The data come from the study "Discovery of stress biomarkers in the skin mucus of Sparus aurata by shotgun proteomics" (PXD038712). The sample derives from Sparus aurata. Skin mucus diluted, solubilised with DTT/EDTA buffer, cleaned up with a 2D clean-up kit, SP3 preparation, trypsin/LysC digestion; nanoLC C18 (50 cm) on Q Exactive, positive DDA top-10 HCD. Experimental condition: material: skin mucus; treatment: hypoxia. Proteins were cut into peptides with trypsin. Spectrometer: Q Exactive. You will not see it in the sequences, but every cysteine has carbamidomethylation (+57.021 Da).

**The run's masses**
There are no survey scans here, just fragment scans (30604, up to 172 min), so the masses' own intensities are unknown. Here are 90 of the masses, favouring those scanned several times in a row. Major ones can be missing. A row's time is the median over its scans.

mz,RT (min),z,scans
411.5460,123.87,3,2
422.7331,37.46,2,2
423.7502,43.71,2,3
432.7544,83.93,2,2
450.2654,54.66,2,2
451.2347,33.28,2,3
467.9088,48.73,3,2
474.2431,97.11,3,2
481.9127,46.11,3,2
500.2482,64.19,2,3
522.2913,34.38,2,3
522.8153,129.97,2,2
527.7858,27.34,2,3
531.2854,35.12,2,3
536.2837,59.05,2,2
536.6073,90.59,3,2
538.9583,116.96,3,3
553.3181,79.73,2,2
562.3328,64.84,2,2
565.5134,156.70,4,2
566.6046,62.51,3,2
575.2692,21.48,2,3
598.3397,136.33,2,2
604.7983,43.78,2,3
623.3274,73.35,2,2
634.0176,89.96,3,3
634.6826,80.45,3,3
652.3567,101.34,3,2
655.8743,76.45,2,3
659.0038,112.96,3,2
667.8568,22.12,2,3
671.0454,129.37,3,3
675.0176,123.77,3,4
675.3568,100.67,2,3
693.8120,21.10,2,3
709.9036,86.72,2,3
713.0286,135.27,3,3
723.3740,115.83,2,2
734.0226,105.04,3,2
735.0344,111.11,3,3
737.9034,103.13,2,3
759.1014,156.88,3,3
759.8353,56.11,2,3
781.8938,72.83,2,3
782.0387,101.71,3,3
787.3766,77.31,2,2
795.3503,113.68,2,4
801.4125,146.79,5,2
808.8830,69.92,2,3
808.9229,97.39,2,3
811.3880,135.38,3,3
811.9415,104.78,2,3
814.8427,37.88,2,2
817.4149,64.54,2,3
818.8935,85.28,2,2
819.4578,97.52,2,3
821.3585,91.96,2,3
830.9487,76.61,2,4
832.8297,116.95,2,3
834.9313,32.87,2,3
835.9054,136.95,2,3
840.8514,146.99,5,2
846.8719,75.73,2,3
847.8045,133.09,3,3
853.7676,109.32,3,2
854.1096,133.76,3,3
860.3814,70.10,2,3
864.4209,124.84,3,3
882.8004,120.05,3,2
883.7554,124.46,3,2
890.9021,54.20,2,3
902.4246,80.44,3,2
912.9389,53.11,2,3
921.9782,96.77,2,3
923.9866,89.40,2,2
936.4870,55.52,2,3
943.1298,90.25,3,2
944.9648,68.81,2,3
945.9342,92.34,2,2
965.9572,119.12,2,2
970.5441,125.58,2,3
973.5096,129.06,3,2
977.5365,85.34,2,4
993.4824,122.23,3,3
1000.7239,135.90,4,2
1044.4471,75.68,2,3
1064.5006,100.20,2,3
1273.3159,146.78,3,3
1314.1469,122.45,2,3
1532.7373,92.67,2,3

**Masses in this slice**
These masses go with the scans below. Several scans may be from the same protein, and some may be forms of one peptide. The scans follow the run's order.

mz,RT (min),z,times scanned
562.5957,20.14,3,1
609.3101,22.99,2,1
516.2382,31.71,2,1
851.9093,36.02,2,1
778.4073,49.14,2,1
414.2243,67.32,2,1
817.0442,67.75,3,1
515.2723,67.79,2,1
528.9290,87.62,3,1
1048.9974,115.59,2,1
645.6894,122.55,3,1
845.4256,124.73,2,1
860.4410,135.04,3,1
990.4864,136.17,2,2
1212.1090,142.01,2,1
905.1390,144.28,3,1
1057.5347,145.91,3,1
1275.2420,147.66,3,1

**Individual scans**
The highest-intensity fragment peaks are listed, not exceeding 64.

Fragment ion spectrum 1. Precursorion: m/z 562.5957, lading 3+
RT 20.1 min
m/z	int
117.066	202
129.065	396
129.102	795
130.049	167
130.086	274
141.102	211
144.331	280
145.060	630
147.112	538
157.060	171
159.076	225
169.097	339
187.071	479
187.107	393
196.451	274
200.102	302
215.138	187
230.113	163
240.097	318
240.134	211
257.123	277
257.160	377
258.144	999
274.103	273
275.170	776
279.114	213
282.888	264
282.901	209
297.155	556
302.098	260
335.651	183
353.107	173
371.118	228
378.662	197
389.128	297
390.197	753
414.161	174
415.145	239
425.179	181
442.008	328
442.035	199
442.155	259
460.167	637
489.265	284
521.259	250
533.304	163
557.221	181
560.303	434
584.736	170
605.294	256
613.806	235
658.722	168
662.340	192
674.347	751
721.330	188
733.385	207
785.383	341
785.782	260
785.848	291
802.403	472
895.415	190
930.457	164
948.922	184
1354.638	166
Sequences that fit:
1. SGEDAPAQQQNAVDQK (0.99)
Source protein: Vesicle amine transport 1 (VAT1, A0A671W5S6)
Assignments: a2 117.066 | y1-H2O 129.102 | y1-NH3 130.086 | internal AP-CO 141.102 | b2 145.060 | y1 147.112 | internal GE-CO 159.076 | internal AP 169.097 | internal GE 187.071 | internal AQ 200.102 | internal APA 240.134 | internal QQ 257.123 | y2-H2O 257.160 | y2-NH3 258.144 | b3 274.103 | y2 275.170 | internal PAQ 297.155 | internal GED 302.098 | b4-H2O 371.118 | b4 389.128 | y3 390.197 | b5-H2O 442.155 | b5 460.167 | y4 489.265 | b6 557.221 | y5 560.303 | y11-NH3(2+) 605.294 | y11(2+) 613.806 | y6 674.347 | y7-NH3 785.383 | y7 802.403 | y8 930.457

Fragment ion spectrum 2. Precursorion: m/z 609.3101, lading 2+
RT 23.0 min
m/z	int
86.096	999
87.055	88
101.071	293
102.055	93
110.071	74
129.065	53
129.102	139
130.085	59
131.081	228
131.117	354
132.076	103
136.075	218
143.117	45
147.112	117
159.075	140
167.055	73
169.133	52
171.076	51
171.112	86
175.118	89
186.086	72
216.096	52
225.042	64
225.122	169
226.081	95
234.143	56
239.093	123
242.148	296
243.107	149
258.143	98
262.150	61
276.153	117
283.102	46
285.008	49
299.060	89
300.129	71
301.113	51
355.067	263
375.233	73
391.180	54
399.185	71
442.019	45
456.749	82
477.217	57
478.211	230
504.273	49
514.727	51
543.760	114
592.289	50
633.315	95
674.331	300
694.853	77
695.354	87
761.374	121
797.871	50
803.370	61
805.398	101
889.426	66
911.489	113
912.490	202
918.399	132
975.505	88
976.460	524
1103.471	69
Sequences that fit:
1. LQSQQEELSR (0.99)
Source protein: TBC1 domain family member 2B (TBC1D2B, A0A671UHU1)
Assignments: immonium L/I 86.096 | immonium Q 101.071 | immonium E 102.055 | y1 175.118 | b2-NH3 225.122 | b2 242.148 | y2 262.150 | y3 375.233 | y4 504.273 | y9-H2O(2+) 543.760 | y5 633.315 | y6 761.374 | y7 889.426 | y8 976.460
Likely interfering peptide: LGQDEPVSDEK [z=2] - y1 147.112 | b2 171.112 | y2 276.153 | y3 391.180 | y4 478.211 | y6 674.331 | y7 803.370 | y8 918.399 | y10 1103.471

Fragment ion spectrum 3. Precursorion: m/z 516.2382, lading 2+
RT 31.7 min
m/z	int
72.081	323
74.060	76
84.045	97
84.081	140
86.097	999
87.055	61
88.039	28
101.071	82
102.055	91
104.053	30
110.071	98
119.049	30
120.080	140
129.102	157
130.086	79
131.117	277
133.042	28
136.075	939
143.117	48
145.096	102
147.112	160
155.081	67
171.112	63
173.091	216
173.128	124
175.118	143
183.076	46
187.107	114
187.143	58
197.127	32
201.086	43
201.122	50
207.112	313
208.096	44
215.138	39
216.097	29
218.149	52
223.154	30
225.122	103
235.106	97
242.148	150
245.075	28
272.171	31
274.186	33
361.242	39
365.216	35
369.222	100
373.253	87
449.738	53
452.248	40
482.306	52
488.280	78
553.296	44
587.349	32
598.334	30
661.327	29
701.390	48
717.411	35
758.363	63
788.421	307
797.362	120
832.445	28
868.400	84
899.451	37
Sequences that fit:
1. YADETSFAK (0.99)
Source protein: Glucose-6-phosphate 1-dehydrogenase (G6PD, A0A671W2T6)
Assignments: immonium T 74.060 | immonium E-H2O 84.045 | immonium K-NH3 84.081 | immonium D 88.039 | immonium E 102.055 | immonium F 120.080 | y1-H2O 129.102 | y1-NH3 130.086 | immonium Y 136.075 | y1 147.112 | y2-NH3 201.122 | a2 207.112 | y2 218.149 | b2 235.106 | y3 365.216 | y4 452.248 | y5 553.296 | y7 797.362 | y8 868.400

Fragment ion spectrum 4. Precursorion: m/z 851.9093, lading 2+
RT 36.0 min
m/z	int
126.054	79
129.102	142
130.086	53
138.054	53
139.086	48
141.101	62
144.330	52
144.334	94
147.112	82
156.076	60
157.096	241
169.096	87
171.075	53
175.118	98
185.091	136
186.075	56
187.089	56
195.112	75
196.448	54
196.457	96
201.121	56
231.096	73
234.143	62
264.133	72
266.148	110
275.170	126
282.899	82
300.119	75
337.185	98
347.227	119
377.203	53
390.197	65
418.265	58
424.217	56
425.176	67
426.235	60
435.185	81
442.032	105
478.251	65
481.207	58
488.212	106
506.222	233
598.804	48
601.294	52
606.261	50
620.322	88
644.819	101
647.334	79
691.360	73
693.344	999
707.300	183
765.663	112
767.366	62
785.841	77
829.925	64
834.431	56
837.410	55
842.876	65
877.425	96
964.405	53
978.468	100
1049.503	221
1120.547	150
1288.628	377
Sequences that fit:
1. TESPPAAATADAAATTEK (0.99)
Source protein: Vesicle amine transport 1 (VAT1, A0A671W5S6)
Assignments: y1-H2O 129.102 | y1-NH3 130.086 | y1 147.112 | b2 231.096 | internal PPA 266.148 | b3-H2O 300.119 | internal PPAA 337.185 | y3 377.203 | y4 478.251 | y6 620.322 | y14(2+) 644.819 | y7 691.360 | y15(2+) 693.344 | y9 877.425 | y10 978.468 | y11 1049.503 | y12 1120.547 | y14 1288.628

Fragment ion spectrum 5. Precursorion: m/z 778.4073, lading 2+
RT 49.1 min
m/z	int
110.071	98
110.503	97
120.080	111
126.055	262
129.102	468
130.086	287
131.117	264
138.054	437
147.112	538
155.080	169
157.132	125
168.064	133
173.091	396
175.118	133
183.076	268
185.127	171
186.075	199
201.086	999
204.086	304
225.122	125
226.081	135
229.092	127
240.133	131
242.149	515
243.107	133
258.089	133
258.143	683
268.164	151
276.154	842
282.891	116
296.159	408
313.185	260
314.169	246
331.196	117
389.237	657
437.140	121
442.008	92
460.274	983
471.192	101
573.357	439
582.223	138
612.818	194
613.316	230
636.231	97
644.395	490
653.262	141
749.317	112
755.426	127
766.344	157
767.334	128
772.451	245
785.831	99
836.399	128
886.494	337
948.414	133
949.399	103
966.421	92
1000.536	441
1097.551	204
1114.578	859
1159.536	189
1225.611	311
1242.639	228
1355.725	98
Sequences that fit:
1. EALQNNNQALAIEK (0.99)
Source protein: T-cell-specific guanine nucleotide triphosphate-binding protein 1-like (LOC115584877, A0A671U6F4)
Assignments: y1-H2O 129.102 | y1-NH3 130.086 | y1 147.112 | internal AL-CO 157.132 | a2 173.091 | b2-H2O 183.076 | internal AL 185.127 | b2 201.086 | internal NN 229.092 | internal LQ 242.149 | internal QN 243.107 | y2-H2O 258.143 | y2 276.154 | b3-H2O 296.159 | internal ALQ 313.185 | b3 314.169 | y3 389.237 | y4 460.274 | internal QNNN 471.192 | y5 573.357 | y11-H2O(2+) 612.818 | y11-H2O(2+) isotope 613.316 | y6 644.395 | y7-NH3 755.426 | b7-H2O 766.344 | b7-NH3 767.334 | y7 772.451 | y8 886.494 | b9-NH3 966.421 | y9 1000.536 | y10-NH3 1097.551 | y10 1114.578 | y11-NH3 1225.611 | y11 1242.639 | y12 1355.725

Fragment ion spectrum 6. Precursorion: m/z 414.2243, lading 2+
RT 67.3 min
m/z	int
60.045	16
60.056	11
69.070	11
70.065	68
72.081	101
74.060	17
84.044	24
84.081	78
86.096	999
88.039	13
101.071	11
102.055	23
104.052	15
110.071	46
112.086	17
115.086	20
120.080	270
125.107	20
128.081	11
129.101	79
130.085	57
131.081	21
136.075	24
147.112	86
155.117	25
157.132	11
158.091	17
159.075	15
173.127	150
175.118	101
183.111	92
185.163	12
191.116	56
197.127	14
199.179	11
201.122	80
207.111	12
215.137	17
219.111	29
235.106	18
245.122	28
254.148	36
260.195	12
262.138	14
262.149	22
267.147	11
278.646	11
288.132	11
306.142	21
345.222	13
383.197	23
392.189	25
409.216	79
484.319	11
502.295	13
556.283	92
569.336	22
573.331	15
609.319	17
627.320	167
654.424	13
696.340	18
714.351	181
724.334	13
Sequences that fit:
1. LSAFFSR (0.99)
Source protein: Glucose-6-phosphate 1-dehydrogenase (G6PD, A0A671W2T6)
Assignments: immonium S 60.045 | immonium L/I 86.096 | immonium R-NH3 112.086 | immonium F 120.080 | internal SA-CO 131.081 | y1-NH3 158.091 | internal SA 159.075 | a2 173.127 | y1 175.118 | b2-H2O 183.111 | internal AF-CO 191.116 | b2 201.122 | internal FS-CO 207.111 | internal AF 219.111 | internal FS 235.106 | y2-NH3 245.122 | b3-H2O 254.148 | y2 262.149 | y4(2+) 278.646 | internal SAF-H2O 288.132 | internal SAF 306.142 | y3-NH3 392.189 | y3 409.216 | y4 556.283 | y5 627.320 | y6-H2O 696.340 | y6 714.351

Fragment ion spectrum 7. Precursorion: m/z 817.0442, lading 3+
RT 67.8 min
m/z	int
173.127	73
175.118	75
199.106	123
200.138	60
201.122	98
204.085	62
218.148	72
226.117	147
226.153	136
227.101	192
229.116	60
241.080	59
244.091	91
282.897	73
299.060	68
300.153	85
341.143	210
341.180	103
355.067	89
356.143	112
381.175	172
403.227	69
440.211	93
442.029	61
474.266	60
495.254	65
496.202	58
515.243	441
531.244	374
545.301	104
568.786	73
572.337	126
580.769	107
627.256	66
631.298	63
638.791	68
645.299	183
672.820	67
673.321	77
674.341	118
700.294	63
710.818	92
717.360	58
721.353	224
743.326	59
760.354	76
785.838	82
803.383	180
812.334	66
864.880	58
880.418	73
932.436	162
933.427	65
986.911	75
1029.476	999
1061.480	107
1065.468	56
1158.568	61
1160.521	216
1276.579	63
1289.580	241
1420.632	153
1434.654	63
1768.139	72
Sequences that fit: none found

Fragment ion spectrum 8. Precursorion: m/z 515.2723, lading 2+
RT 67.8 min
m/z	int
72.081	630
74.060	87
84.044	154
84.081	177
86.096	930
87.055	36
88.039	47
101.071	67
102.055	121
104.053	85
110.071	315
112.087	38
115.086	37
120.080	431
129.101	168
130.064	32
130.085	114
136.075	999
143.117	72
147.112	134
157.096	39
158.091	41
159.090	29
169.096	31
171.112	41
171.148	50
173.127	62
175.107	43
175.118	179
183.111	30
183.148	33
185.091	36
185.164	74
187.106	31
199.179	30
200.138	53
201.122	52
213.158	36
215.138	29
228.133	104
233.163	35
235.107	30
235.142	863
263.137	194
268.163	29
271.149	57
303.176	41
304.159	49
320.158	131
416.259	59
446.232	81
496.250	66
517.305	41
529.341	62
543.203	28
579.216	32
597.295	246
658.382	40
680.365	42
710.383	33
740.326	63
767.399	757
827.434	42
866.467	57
Sequences that fit:
1. YVGITSFSR (0.99)
Source protein: Lumican (LUM, A0A671VMD3)
Assignments: immonium V 72.081 | immonium T 74.060 | immonium L/I 86.096 | immonium R-NH3 112.087 | immonium F 120.080 | internal VG-CO 129.101 | immonium Y 136.075 | internal GI-CO 143.117 | internal VG 157.096 | y1-NH3 158.091 | internal GI 171.112 | y1 175.118 | internal IT 215.138 | internal SF 235.107 | a2 235.142 | b2 263.137 | b3 320.158 | y4 496.250 | y5 597.295 | y6 710.383 | y7 767.399 | y8 866.467

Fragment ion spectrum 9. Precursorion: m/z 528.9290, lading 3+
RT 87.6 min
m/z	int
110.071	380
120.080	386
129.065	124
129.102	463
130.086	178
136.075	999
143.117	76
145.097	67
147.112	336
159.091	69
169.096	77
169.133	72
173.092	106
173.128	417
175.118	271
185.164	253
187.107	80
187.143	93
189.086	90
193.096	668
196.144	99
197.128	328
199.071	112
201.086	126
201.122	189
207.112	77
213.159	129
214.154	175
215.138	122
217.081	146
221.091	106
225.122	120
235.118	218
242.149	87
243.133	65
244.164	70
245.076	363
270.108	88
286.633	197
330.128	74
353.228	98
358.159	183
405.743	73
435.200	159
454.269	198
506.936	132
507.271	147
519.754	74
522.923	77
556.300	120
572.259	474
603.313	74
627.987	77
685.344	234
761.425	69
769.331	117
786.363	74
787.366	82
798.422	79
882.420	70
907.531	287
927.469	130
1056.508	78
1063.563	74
Sequences that fit:
1. QLDTAEELIHMER (0.99)
Source protein: DnaJ homolog subfamily C member 3 (dnajc3b, A0A671UVA5)
Assignments: immonium H 110.071 | y1 175.118 | a2 214.154 | b2-NH3 225.122 | b2 242.149 | y4(2+) 286.633 | internal AEE 330.128 | y3 435.200 | y8-H2O(2+) 519.754 | p-H2O(3+) 522.923 | y4 572.259 | y5 685.344 | b7-H2O 769.331 | y6 798.422 | b8-H2O 882.420 | y7 927.469 | y8 1056.508

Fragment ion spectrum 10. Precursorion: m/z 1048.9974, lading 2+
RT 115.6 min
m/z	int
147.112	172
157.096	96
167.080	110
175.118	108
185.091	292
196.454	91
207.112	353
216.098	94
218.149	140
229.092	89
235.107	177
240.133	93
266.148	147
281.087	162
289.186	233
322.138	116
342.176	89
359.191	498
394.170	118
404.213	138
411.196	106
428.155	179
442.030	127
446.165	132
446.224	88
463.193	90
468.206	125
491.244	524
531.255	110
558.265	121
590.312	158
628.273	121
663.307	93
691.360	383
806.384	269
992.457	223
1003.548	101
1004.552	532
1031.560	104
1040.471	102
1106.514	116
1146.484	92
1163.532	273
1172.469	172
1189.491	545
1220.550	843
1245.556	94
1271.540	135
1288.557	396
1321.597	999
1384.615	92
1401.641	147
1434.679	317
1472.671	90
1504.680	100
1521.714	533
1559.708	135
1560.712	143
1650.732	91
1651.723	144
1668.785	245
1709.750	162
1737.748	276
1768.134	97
Sequences that fit:
1. IGNGSFSLTGGNWDTVSDAAK (0.99)
Source protein: Ribosomal protein S6 kinase (RPS6KA1, A0A671V8W9)
Assignments: y1 147.112 | internal SF-CO 207.112 | internal TGG 216.098 | y2 218.149 | internal GNG 229.092 | internal SF 235.107 | y3 289.186 | internal SFS 322.138 | b4 342.176 | internal SLTG 359.191 | y4 404.213 | b5-H2O 411.196 | y5 491.244 | b6-H2O 558.265 | y6 590.312 | b7 663.307 | y7 691.360 | y8 806.384 | y9 992.457 | p-NH3(2+) 1040.471 | y10 1106.514 | y11 1163.532 | y12 1220.550 | y13 1321.597 | y14 1434.679 | y15-NH3 1504.680 | y15 1521.714 | y16 1668.785

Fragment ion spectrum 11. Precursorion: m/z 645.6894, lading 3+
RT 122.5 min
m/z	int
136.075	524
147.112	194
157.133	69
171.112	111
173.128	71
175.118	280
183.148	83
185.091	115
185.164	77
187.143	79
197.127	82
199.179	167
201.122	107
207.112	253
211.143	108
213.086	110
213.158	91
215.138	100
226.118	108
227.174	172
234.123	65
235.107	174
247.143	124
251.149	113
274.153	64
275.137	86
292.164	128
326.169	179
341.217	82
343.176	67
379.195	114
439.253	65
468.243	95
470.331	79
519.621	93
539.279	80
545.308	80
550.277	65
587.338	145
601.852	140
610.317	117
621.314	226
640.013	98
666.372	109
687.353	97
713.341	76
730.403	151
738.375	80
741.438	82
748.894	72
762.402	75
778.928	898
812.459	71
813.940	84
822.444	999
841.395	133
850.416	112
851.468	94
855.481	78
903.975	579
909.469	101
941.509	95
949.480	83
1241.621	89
Sequences that fit:
1. KYSPQEIAMATVTALRR (0.90)
Source protein: Fructose-bisphosphate aldolase (ALDOA, A0A671VEZ0)
Assignments: immonium Y 136.075 | internal TV-CO 173.128 | y1 175.118 | internal SP 185.091 | internal TV 201.122 | internal PQ 226.118 | b2-H2O 274.153 | b2-NH3 275.137 | b2 292.164 | b3 379.195 | internal PQEI 468.243 | y14(3+) 519.621 | internal PQEIA 539.279 | y10(2+) 545.308 | y11(2+) 601.852 | p-NH3(3+) 640.013 | y12(2+) 666.372 | y13(2+) 730.403 | y14(2+) 778.928 | y15(2+) 822.444 | y16(2+) 903.975

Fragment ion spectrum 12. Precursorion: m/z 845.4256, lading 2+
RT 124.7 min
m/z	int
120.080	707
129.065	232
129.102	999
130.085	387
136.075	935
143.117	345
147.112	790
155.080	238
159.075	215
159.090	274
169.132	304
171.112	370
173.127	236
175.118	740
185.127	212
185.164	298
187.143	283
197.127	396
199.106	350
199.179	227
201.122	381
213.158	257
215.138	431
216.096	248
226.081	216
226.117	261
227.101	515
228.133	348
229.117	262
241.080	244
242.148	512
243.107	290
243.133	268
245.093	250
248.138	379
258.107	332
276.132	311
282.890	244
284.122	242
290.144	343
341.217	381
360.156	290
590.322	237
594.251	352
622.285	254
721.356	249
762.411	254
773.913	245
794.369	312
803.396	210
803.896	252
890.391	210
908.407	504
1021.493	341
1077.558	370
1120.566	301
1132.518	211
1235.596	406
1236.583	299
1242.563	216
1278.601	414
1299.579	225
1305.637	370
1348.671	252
Sequences that fit:
1. GLIQEQLNSLSNDMK (0.99)
Source protein: WD repeat-containing protein 11 (WDR11, A0A671XGM0)
Assignments: y1-H2O 129.102 | y1-NH3 130.085 | a2 143.117 | y1 147.112 | b2 171.112 | y5 594.251 | y7 794.369 | y8-H2O 890.391 | y8 908.407 | y9 1021.493 | y10-NH3 1132.518 | y11 1278.601

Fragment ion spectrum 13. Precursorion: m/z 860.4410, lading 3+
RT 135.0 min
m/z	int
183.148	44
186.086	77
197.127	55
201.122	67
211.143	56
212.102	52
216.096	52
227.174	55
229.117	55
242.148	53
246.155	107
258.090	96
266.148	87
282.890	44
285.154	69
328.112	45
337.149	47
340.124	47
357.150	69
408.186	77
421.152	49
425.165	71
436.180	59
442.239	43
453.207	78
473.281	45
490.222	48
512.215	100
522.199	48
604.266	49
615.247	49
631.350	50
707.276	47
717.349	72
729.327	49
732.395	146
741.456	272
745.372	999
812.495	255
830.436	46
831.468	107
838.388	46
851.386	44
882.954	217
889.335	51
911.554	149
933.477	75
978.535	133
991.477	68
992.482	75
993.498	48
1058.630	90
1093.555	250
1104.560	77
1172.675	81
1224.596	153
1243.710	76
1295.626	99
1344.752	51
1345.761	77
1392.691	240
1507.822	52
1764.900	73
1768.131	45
Sequences that fit:
1. ANNGLLMTPCYTANFVAPEVLKR (0.99)
Source protein: Ribosomal protein S6 kinase (RPS6KA1, A0A671V8W9)
Assignments: b2 186.086 | internal NGL 285.154 | b4-NH3 340.124 | b4 357.150 | internal PCY 421.152 | b5-NH3 453.207 | internal TPCY 522.199 | internal PCYTAN 707.276 | y6 741.456 | y7 812.495 | y15(2+) 882.954 | y8 911.554 | y16(2+) 933.477 | y9 1058.630 | y10 1172.675 | y11 1243.710 | y12 1344.752 | y12 isotope 1345.761 | y13 1507.822 | y15 1764.900
Likely interfering peptide: NPFQQNMLSM(+15.99)SECYILDNGGNK [z=3] - b2 212.102 | y6 604.266 | y7 717.349 | b6 729.327 | y8 830.436 | y9 993.498

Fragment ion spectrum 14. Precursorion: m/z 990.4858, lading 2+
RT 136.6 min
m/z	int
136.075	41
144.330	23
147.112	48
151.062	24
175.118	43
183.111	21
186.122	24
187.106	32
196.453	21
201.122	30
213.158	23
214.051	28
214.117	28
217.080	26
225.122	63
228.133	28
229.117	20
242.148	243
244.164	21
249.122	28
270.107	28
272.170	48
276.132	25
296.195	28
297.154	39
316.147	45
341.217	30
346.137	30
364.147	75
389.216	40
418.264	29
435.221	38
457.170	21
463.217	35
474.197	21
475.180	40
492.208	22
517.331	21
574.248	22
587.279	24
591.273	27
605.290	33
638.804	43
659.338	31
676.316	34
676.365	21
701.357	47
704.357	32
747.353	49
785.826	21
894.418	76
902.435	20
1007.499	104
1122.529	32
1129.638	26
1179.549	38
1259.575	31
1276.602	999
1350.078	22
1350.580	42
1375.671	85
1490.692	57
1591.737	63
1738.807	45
Sequences that fit:
1. LQFTDVPGDIFANQCVR (0.99)
Source protein: Glucose-6-phosphate 1-dehydrogenase (G6PD, A0A671W2T6)
Assignments: y1 175.118 | internal DI-CO 201.122 | internal TD 217.080 | b2-NH3 225.122 | internal DI 229.117 | b2 242.148 | internal FT 249.122 | internal PGD 270.107 | internal QF 276.132 | internal TDV 316.147 | internal FTD-H2O 346.137 | internal FTD 364.147 | b3 389.216 | internal FTDV 463.217 | internal QFTD 492.208 | b5-H2O 587.279 | b5 605.290 | y11(2+) 638.804 | y5 676.316 | a6 676.365 | b6 704.357 | y6 747.353 | y7 894.418 | y8 1007.499 | y9 1122.529 | y10 1179.549 | y11-NH3 1259.575 | y11 1276.602 | y12 1375.671 | y13 1490.692 | y14 1591.737 | y15 1738.807

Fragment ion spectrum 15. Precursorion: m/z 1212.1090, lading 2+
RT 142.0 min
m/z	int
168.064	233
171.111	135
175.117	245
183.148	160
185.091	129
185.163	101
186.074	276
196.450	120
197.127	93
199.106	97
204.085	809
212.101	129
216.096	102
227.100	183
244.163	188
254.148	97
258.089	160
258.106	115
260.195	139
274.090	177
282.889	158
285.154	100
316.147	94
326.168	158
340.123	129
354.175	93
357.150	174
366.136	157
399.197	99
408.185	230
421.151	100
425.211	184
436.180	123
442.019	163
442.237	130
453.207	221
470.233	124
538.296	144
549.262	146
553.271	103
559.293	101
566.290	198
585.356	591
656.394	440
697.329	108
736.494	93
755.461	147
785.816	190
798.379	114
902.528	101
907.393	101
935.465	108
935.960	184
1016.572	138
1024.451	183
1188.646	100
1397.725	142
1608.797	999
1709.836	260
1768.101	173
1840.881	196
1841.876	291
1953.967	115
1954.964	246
Relative to scan 13, this peptide measures about 156.10 Da lighter. Shared peaks include that scan's b4. Moved by the same mass: that scan's y6 to 585.356 (y5 here), y7 to 656.394 (y6 here), y8 to 755.461 (y7 here), y9 to 902.528 (y8 here), y10 to 1016.572 (y9 here).
Sequences that fit:
1. ANNGLLMTPCYTANFVAPEVLK (0.95)
Source protein: Ribosomal protein S6 kinase (RPS6KA1, A0A671V8W9)
Assignments: y2 260.195 | internal NGL 285.154 | internal PEV 326.168 | b4-NH3 340.123 | b4 357.150 | internal NNGL 399.197 | internal PCY 421.151 | a5 442.237 | b5-NH3 453.207 | b5 470.233 | b6-NH3 566.290 | y5 585.356 | y6 656.394 | b7-NH3 697.329 | y7 755.461 | b8-NH3 798.379 | y8 902.528 | y9 1016.572 | y11 1188.646 | y14 1608.797 | y15 1709.836 | y16 1840.881 | y16 isotope 1841.876 | y17 1953.967 | y17 isotope 1954.964

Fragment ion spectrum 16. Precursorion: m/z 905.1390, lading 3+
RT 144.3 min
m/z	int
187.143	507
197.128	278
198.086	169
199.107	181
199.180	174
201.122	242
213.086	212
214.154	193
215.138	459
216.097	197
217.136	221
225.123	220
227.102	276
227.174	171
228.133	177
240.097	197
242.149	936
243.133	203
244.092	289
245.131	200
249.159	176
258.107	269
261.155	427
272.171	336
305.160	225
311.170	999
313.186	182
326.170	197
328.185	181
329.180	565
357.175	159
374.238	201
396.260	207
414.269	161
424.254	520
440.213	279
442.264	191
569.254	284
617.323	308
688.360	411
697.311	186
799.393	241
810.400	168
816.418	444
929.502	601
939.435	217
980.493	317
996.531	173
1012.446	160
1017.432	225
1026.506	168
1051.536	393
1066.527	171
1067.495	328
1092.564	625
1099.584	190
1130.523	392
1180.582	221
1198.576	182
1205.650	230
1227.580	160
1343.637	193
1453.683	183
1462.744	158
Sequences that fit:
1. LQSIPEVNEQLEQLYLQANEINK (0.99)
Source protein: Lumican (LUM, A0A671VMD3)
Assignments: internal QS-H2O 198.086 | internal PE-CO 199.107 | internal SI 201.122 | a2 214.154 | internal LE-CO 215.138 | internal QS 216.097 | b2-NH3 225.123 | internal PE 227.102 | internal IN 228.133 | internal EQ-H2O 240.097 | b2 242.149 | internal LE 243.133 | internal NE 244.092 | internal EQ 258.107 | y2 261.155 | b3-H2O 311.170 | internal LQA 313.186 | internal PEV 326.170 | b3 329.180 | internal NEI 357.175 | y3 374.238 | a4 414.269 | b4-H2O 424.254 | internal PEVN 440.213 | b4 442.264 | internal PEVNE 569.254 | y5 617.323 | y6 688.360 | internal PEVNEQ 697.311 | y7-NH3 799.393 | y7 816.418 | y8 929.502 | y9 1092.564 | y10 1205.650 | y12 1462.744

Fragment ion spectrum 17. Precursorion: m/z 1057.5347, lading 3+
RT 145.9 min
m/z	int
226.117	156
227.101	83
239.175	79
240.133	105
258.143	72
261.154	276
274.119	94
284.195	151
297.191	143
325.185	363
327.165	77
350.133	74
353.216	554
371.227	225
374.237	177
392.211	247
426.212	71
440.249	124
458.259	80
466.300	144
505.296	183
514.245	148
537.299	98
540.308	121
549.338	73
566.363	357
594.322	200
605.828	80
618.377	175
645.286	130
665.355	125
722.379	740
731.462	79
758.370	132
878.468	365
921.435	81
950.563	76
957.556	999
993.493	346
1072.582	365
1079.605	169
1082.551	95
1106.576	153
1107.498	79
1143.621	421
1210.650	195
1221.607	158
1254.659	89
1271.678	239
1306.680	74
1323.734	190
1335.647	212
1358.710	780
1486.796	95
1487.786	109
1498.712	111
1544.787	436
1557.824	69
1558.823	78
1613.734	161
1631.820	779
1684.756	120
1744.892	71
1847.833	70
Sequences that fit:
1. KLPAGVPSSLEMLYADYNDIDGVGAGYLNK (0.90)
Source protein: Lumican (LUM, A0A671VMD3)
Assignments: internal PAG 226.117 | y2 261.154 | internal PAGV 325.185 | internal YAD 350.133 | y3 374.237 | internal PSSLE 514.245 | y4 537.299 | b11(2+) 540.308 | b6-NH3 549.338 | b6 566.363 | y5 594.322 | b12(2+) 605.828 | internal PSSLEM 645.286 | y6 665.355 | y7 722.379 | y9 878.468 | b10 950.563 | y10 993.493 | b11 1079.605 | y11 1106.576 | b12 1210.650 | y12 1221.607 | b13 1323.734 | y13 1335.647 | b14 1486.796 | y14 1498.712 | b15 1557.824 | b15 isotope 1558.823 | y15 1613.734 | y16 1684.756 | y17 1847.833

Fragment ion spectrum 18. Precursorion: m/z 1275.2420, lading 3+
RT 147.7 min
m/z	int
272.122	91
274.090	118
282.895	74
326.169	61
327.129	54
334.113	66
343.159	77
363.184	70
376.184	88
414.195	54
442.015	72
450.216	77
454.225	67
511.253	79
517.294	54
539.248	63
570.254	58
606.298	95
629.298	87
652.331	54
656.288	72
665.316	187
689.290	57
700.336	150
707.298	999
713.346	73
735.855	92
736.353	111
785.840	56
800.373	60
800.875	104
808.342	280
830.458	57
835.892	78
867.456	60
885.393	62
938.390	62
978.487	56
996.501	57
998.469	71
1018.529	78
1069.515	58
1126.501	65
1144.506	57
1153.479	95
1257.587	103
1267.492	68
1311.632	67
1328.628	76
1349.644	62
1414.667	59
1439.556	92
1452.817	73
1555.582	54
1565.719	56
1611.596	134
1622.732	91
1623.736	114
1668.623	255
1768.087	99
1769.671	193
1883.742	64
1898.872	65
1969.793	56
Sequences that fit:
1. ASTPLDQSDSAAIAAAEALASLTGGDGDDSQETPCSSEK (0.90)
Source protein: Testis specific protein Y-linked (tspy, A0A671W5N5)
Assignments: internal AAE 272.122 | internal PLD 326.169 | internal AAAE 343.159 | y3 363.184 | y4 450.216 | internal PLDQ 454.225 | internal PLDQSD 656.288 | y6-H2O 689.290 | y6 707.298 | b7 713.346 | b8 800.373 | y7 808.342 | b12-H2O 1126.501 | b12 1144.506 | b13 1257.587 | y11 1267.492 | b14 1328.628 | y13 1439.556 | y15 1611.596 | y16 1668.623 | y17 1769.671 | y19 1969.793

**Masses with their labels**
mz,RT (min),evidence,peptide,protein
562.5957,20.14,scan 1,SGEDAPAQQQNAVDQK,VAT1
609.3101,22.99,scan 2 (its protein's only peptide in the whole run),LQSQQEELSR,TBC1D2B (rests on one peptide)
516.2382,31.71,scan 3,YADETSFAK,G6PD
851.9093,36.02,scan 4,TESPPAAATADAAATTEK,VAT1
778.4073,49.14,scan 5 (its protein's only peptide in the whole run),EALQNNNQALAIEK,T-cell-specific guanine nucleotide triphosphate-binding protein 1-like (A0A671U6F4) (rests on one peptide)
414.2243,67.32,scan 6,LSAFFSR,G6PD
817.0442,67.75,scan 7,not assigned,-
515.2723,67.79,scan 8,YVGITSFSR,LUM
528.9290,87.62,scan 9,QLDTAEELIHMER,dnajc3b
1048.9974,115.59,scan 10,IGNGSFSLTGGNWDTVSDAAK,RPS6KA1
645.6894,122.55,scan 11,KYSPQEIAMATVTALRR,ALDOA
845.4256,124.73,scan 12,GLIQEQLNSLSNDMK,WDR11
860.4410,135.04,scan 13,ANNGLLMTPCYTANFVAPEVLKR,RPS6KA1
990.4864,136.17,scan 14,LQFTDVPGDIFANQCVR,G6PD
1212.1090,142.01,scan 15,ANNGLLMTPCYTANFVAPEVLK,RPS6KA1
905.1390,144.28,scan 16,LQSIPEVNEQLEQLYLQANEINK,LUM
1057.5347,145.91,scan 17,KLPAGVPSSLEMLYADYNDIDGVGAGYLNK,LUM
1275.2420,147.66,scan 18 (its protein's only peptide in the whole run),ASTPLDQSDSAAIAAAEALASLTGGDGDDSQETPCSSEK,tspy (rests on one peptide)

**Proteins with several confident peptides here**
- Scans 1 and 4: 2 peptides of Vesicle amine transport 1 (VAT1, A0A671W5S6). These scans cover residues 2-17 and 33-50 of its 467 residues.
- Scans 3, 6 and 14: 3 peptides of Glucose-6-phosphate 1-dehydrogenase (G6PD, A0A671W2T6). These scans cover residues 123-129, 137-145 and 398-414 of its 542 residues.
- Scans 8, 16 and 17: 3 peptides of Lumican (LUM, A0A671VMD3). These scans cover residues 202-231, 270-292 and 301-309 of its 342 residues.
- Scans 10, 13 and 15: 3 peptides of Ribosomal protein S6 kinase (RPS6KA1, A0A671V8W9). These scans cover residues 584-606 and 647-667 of its 753 residues.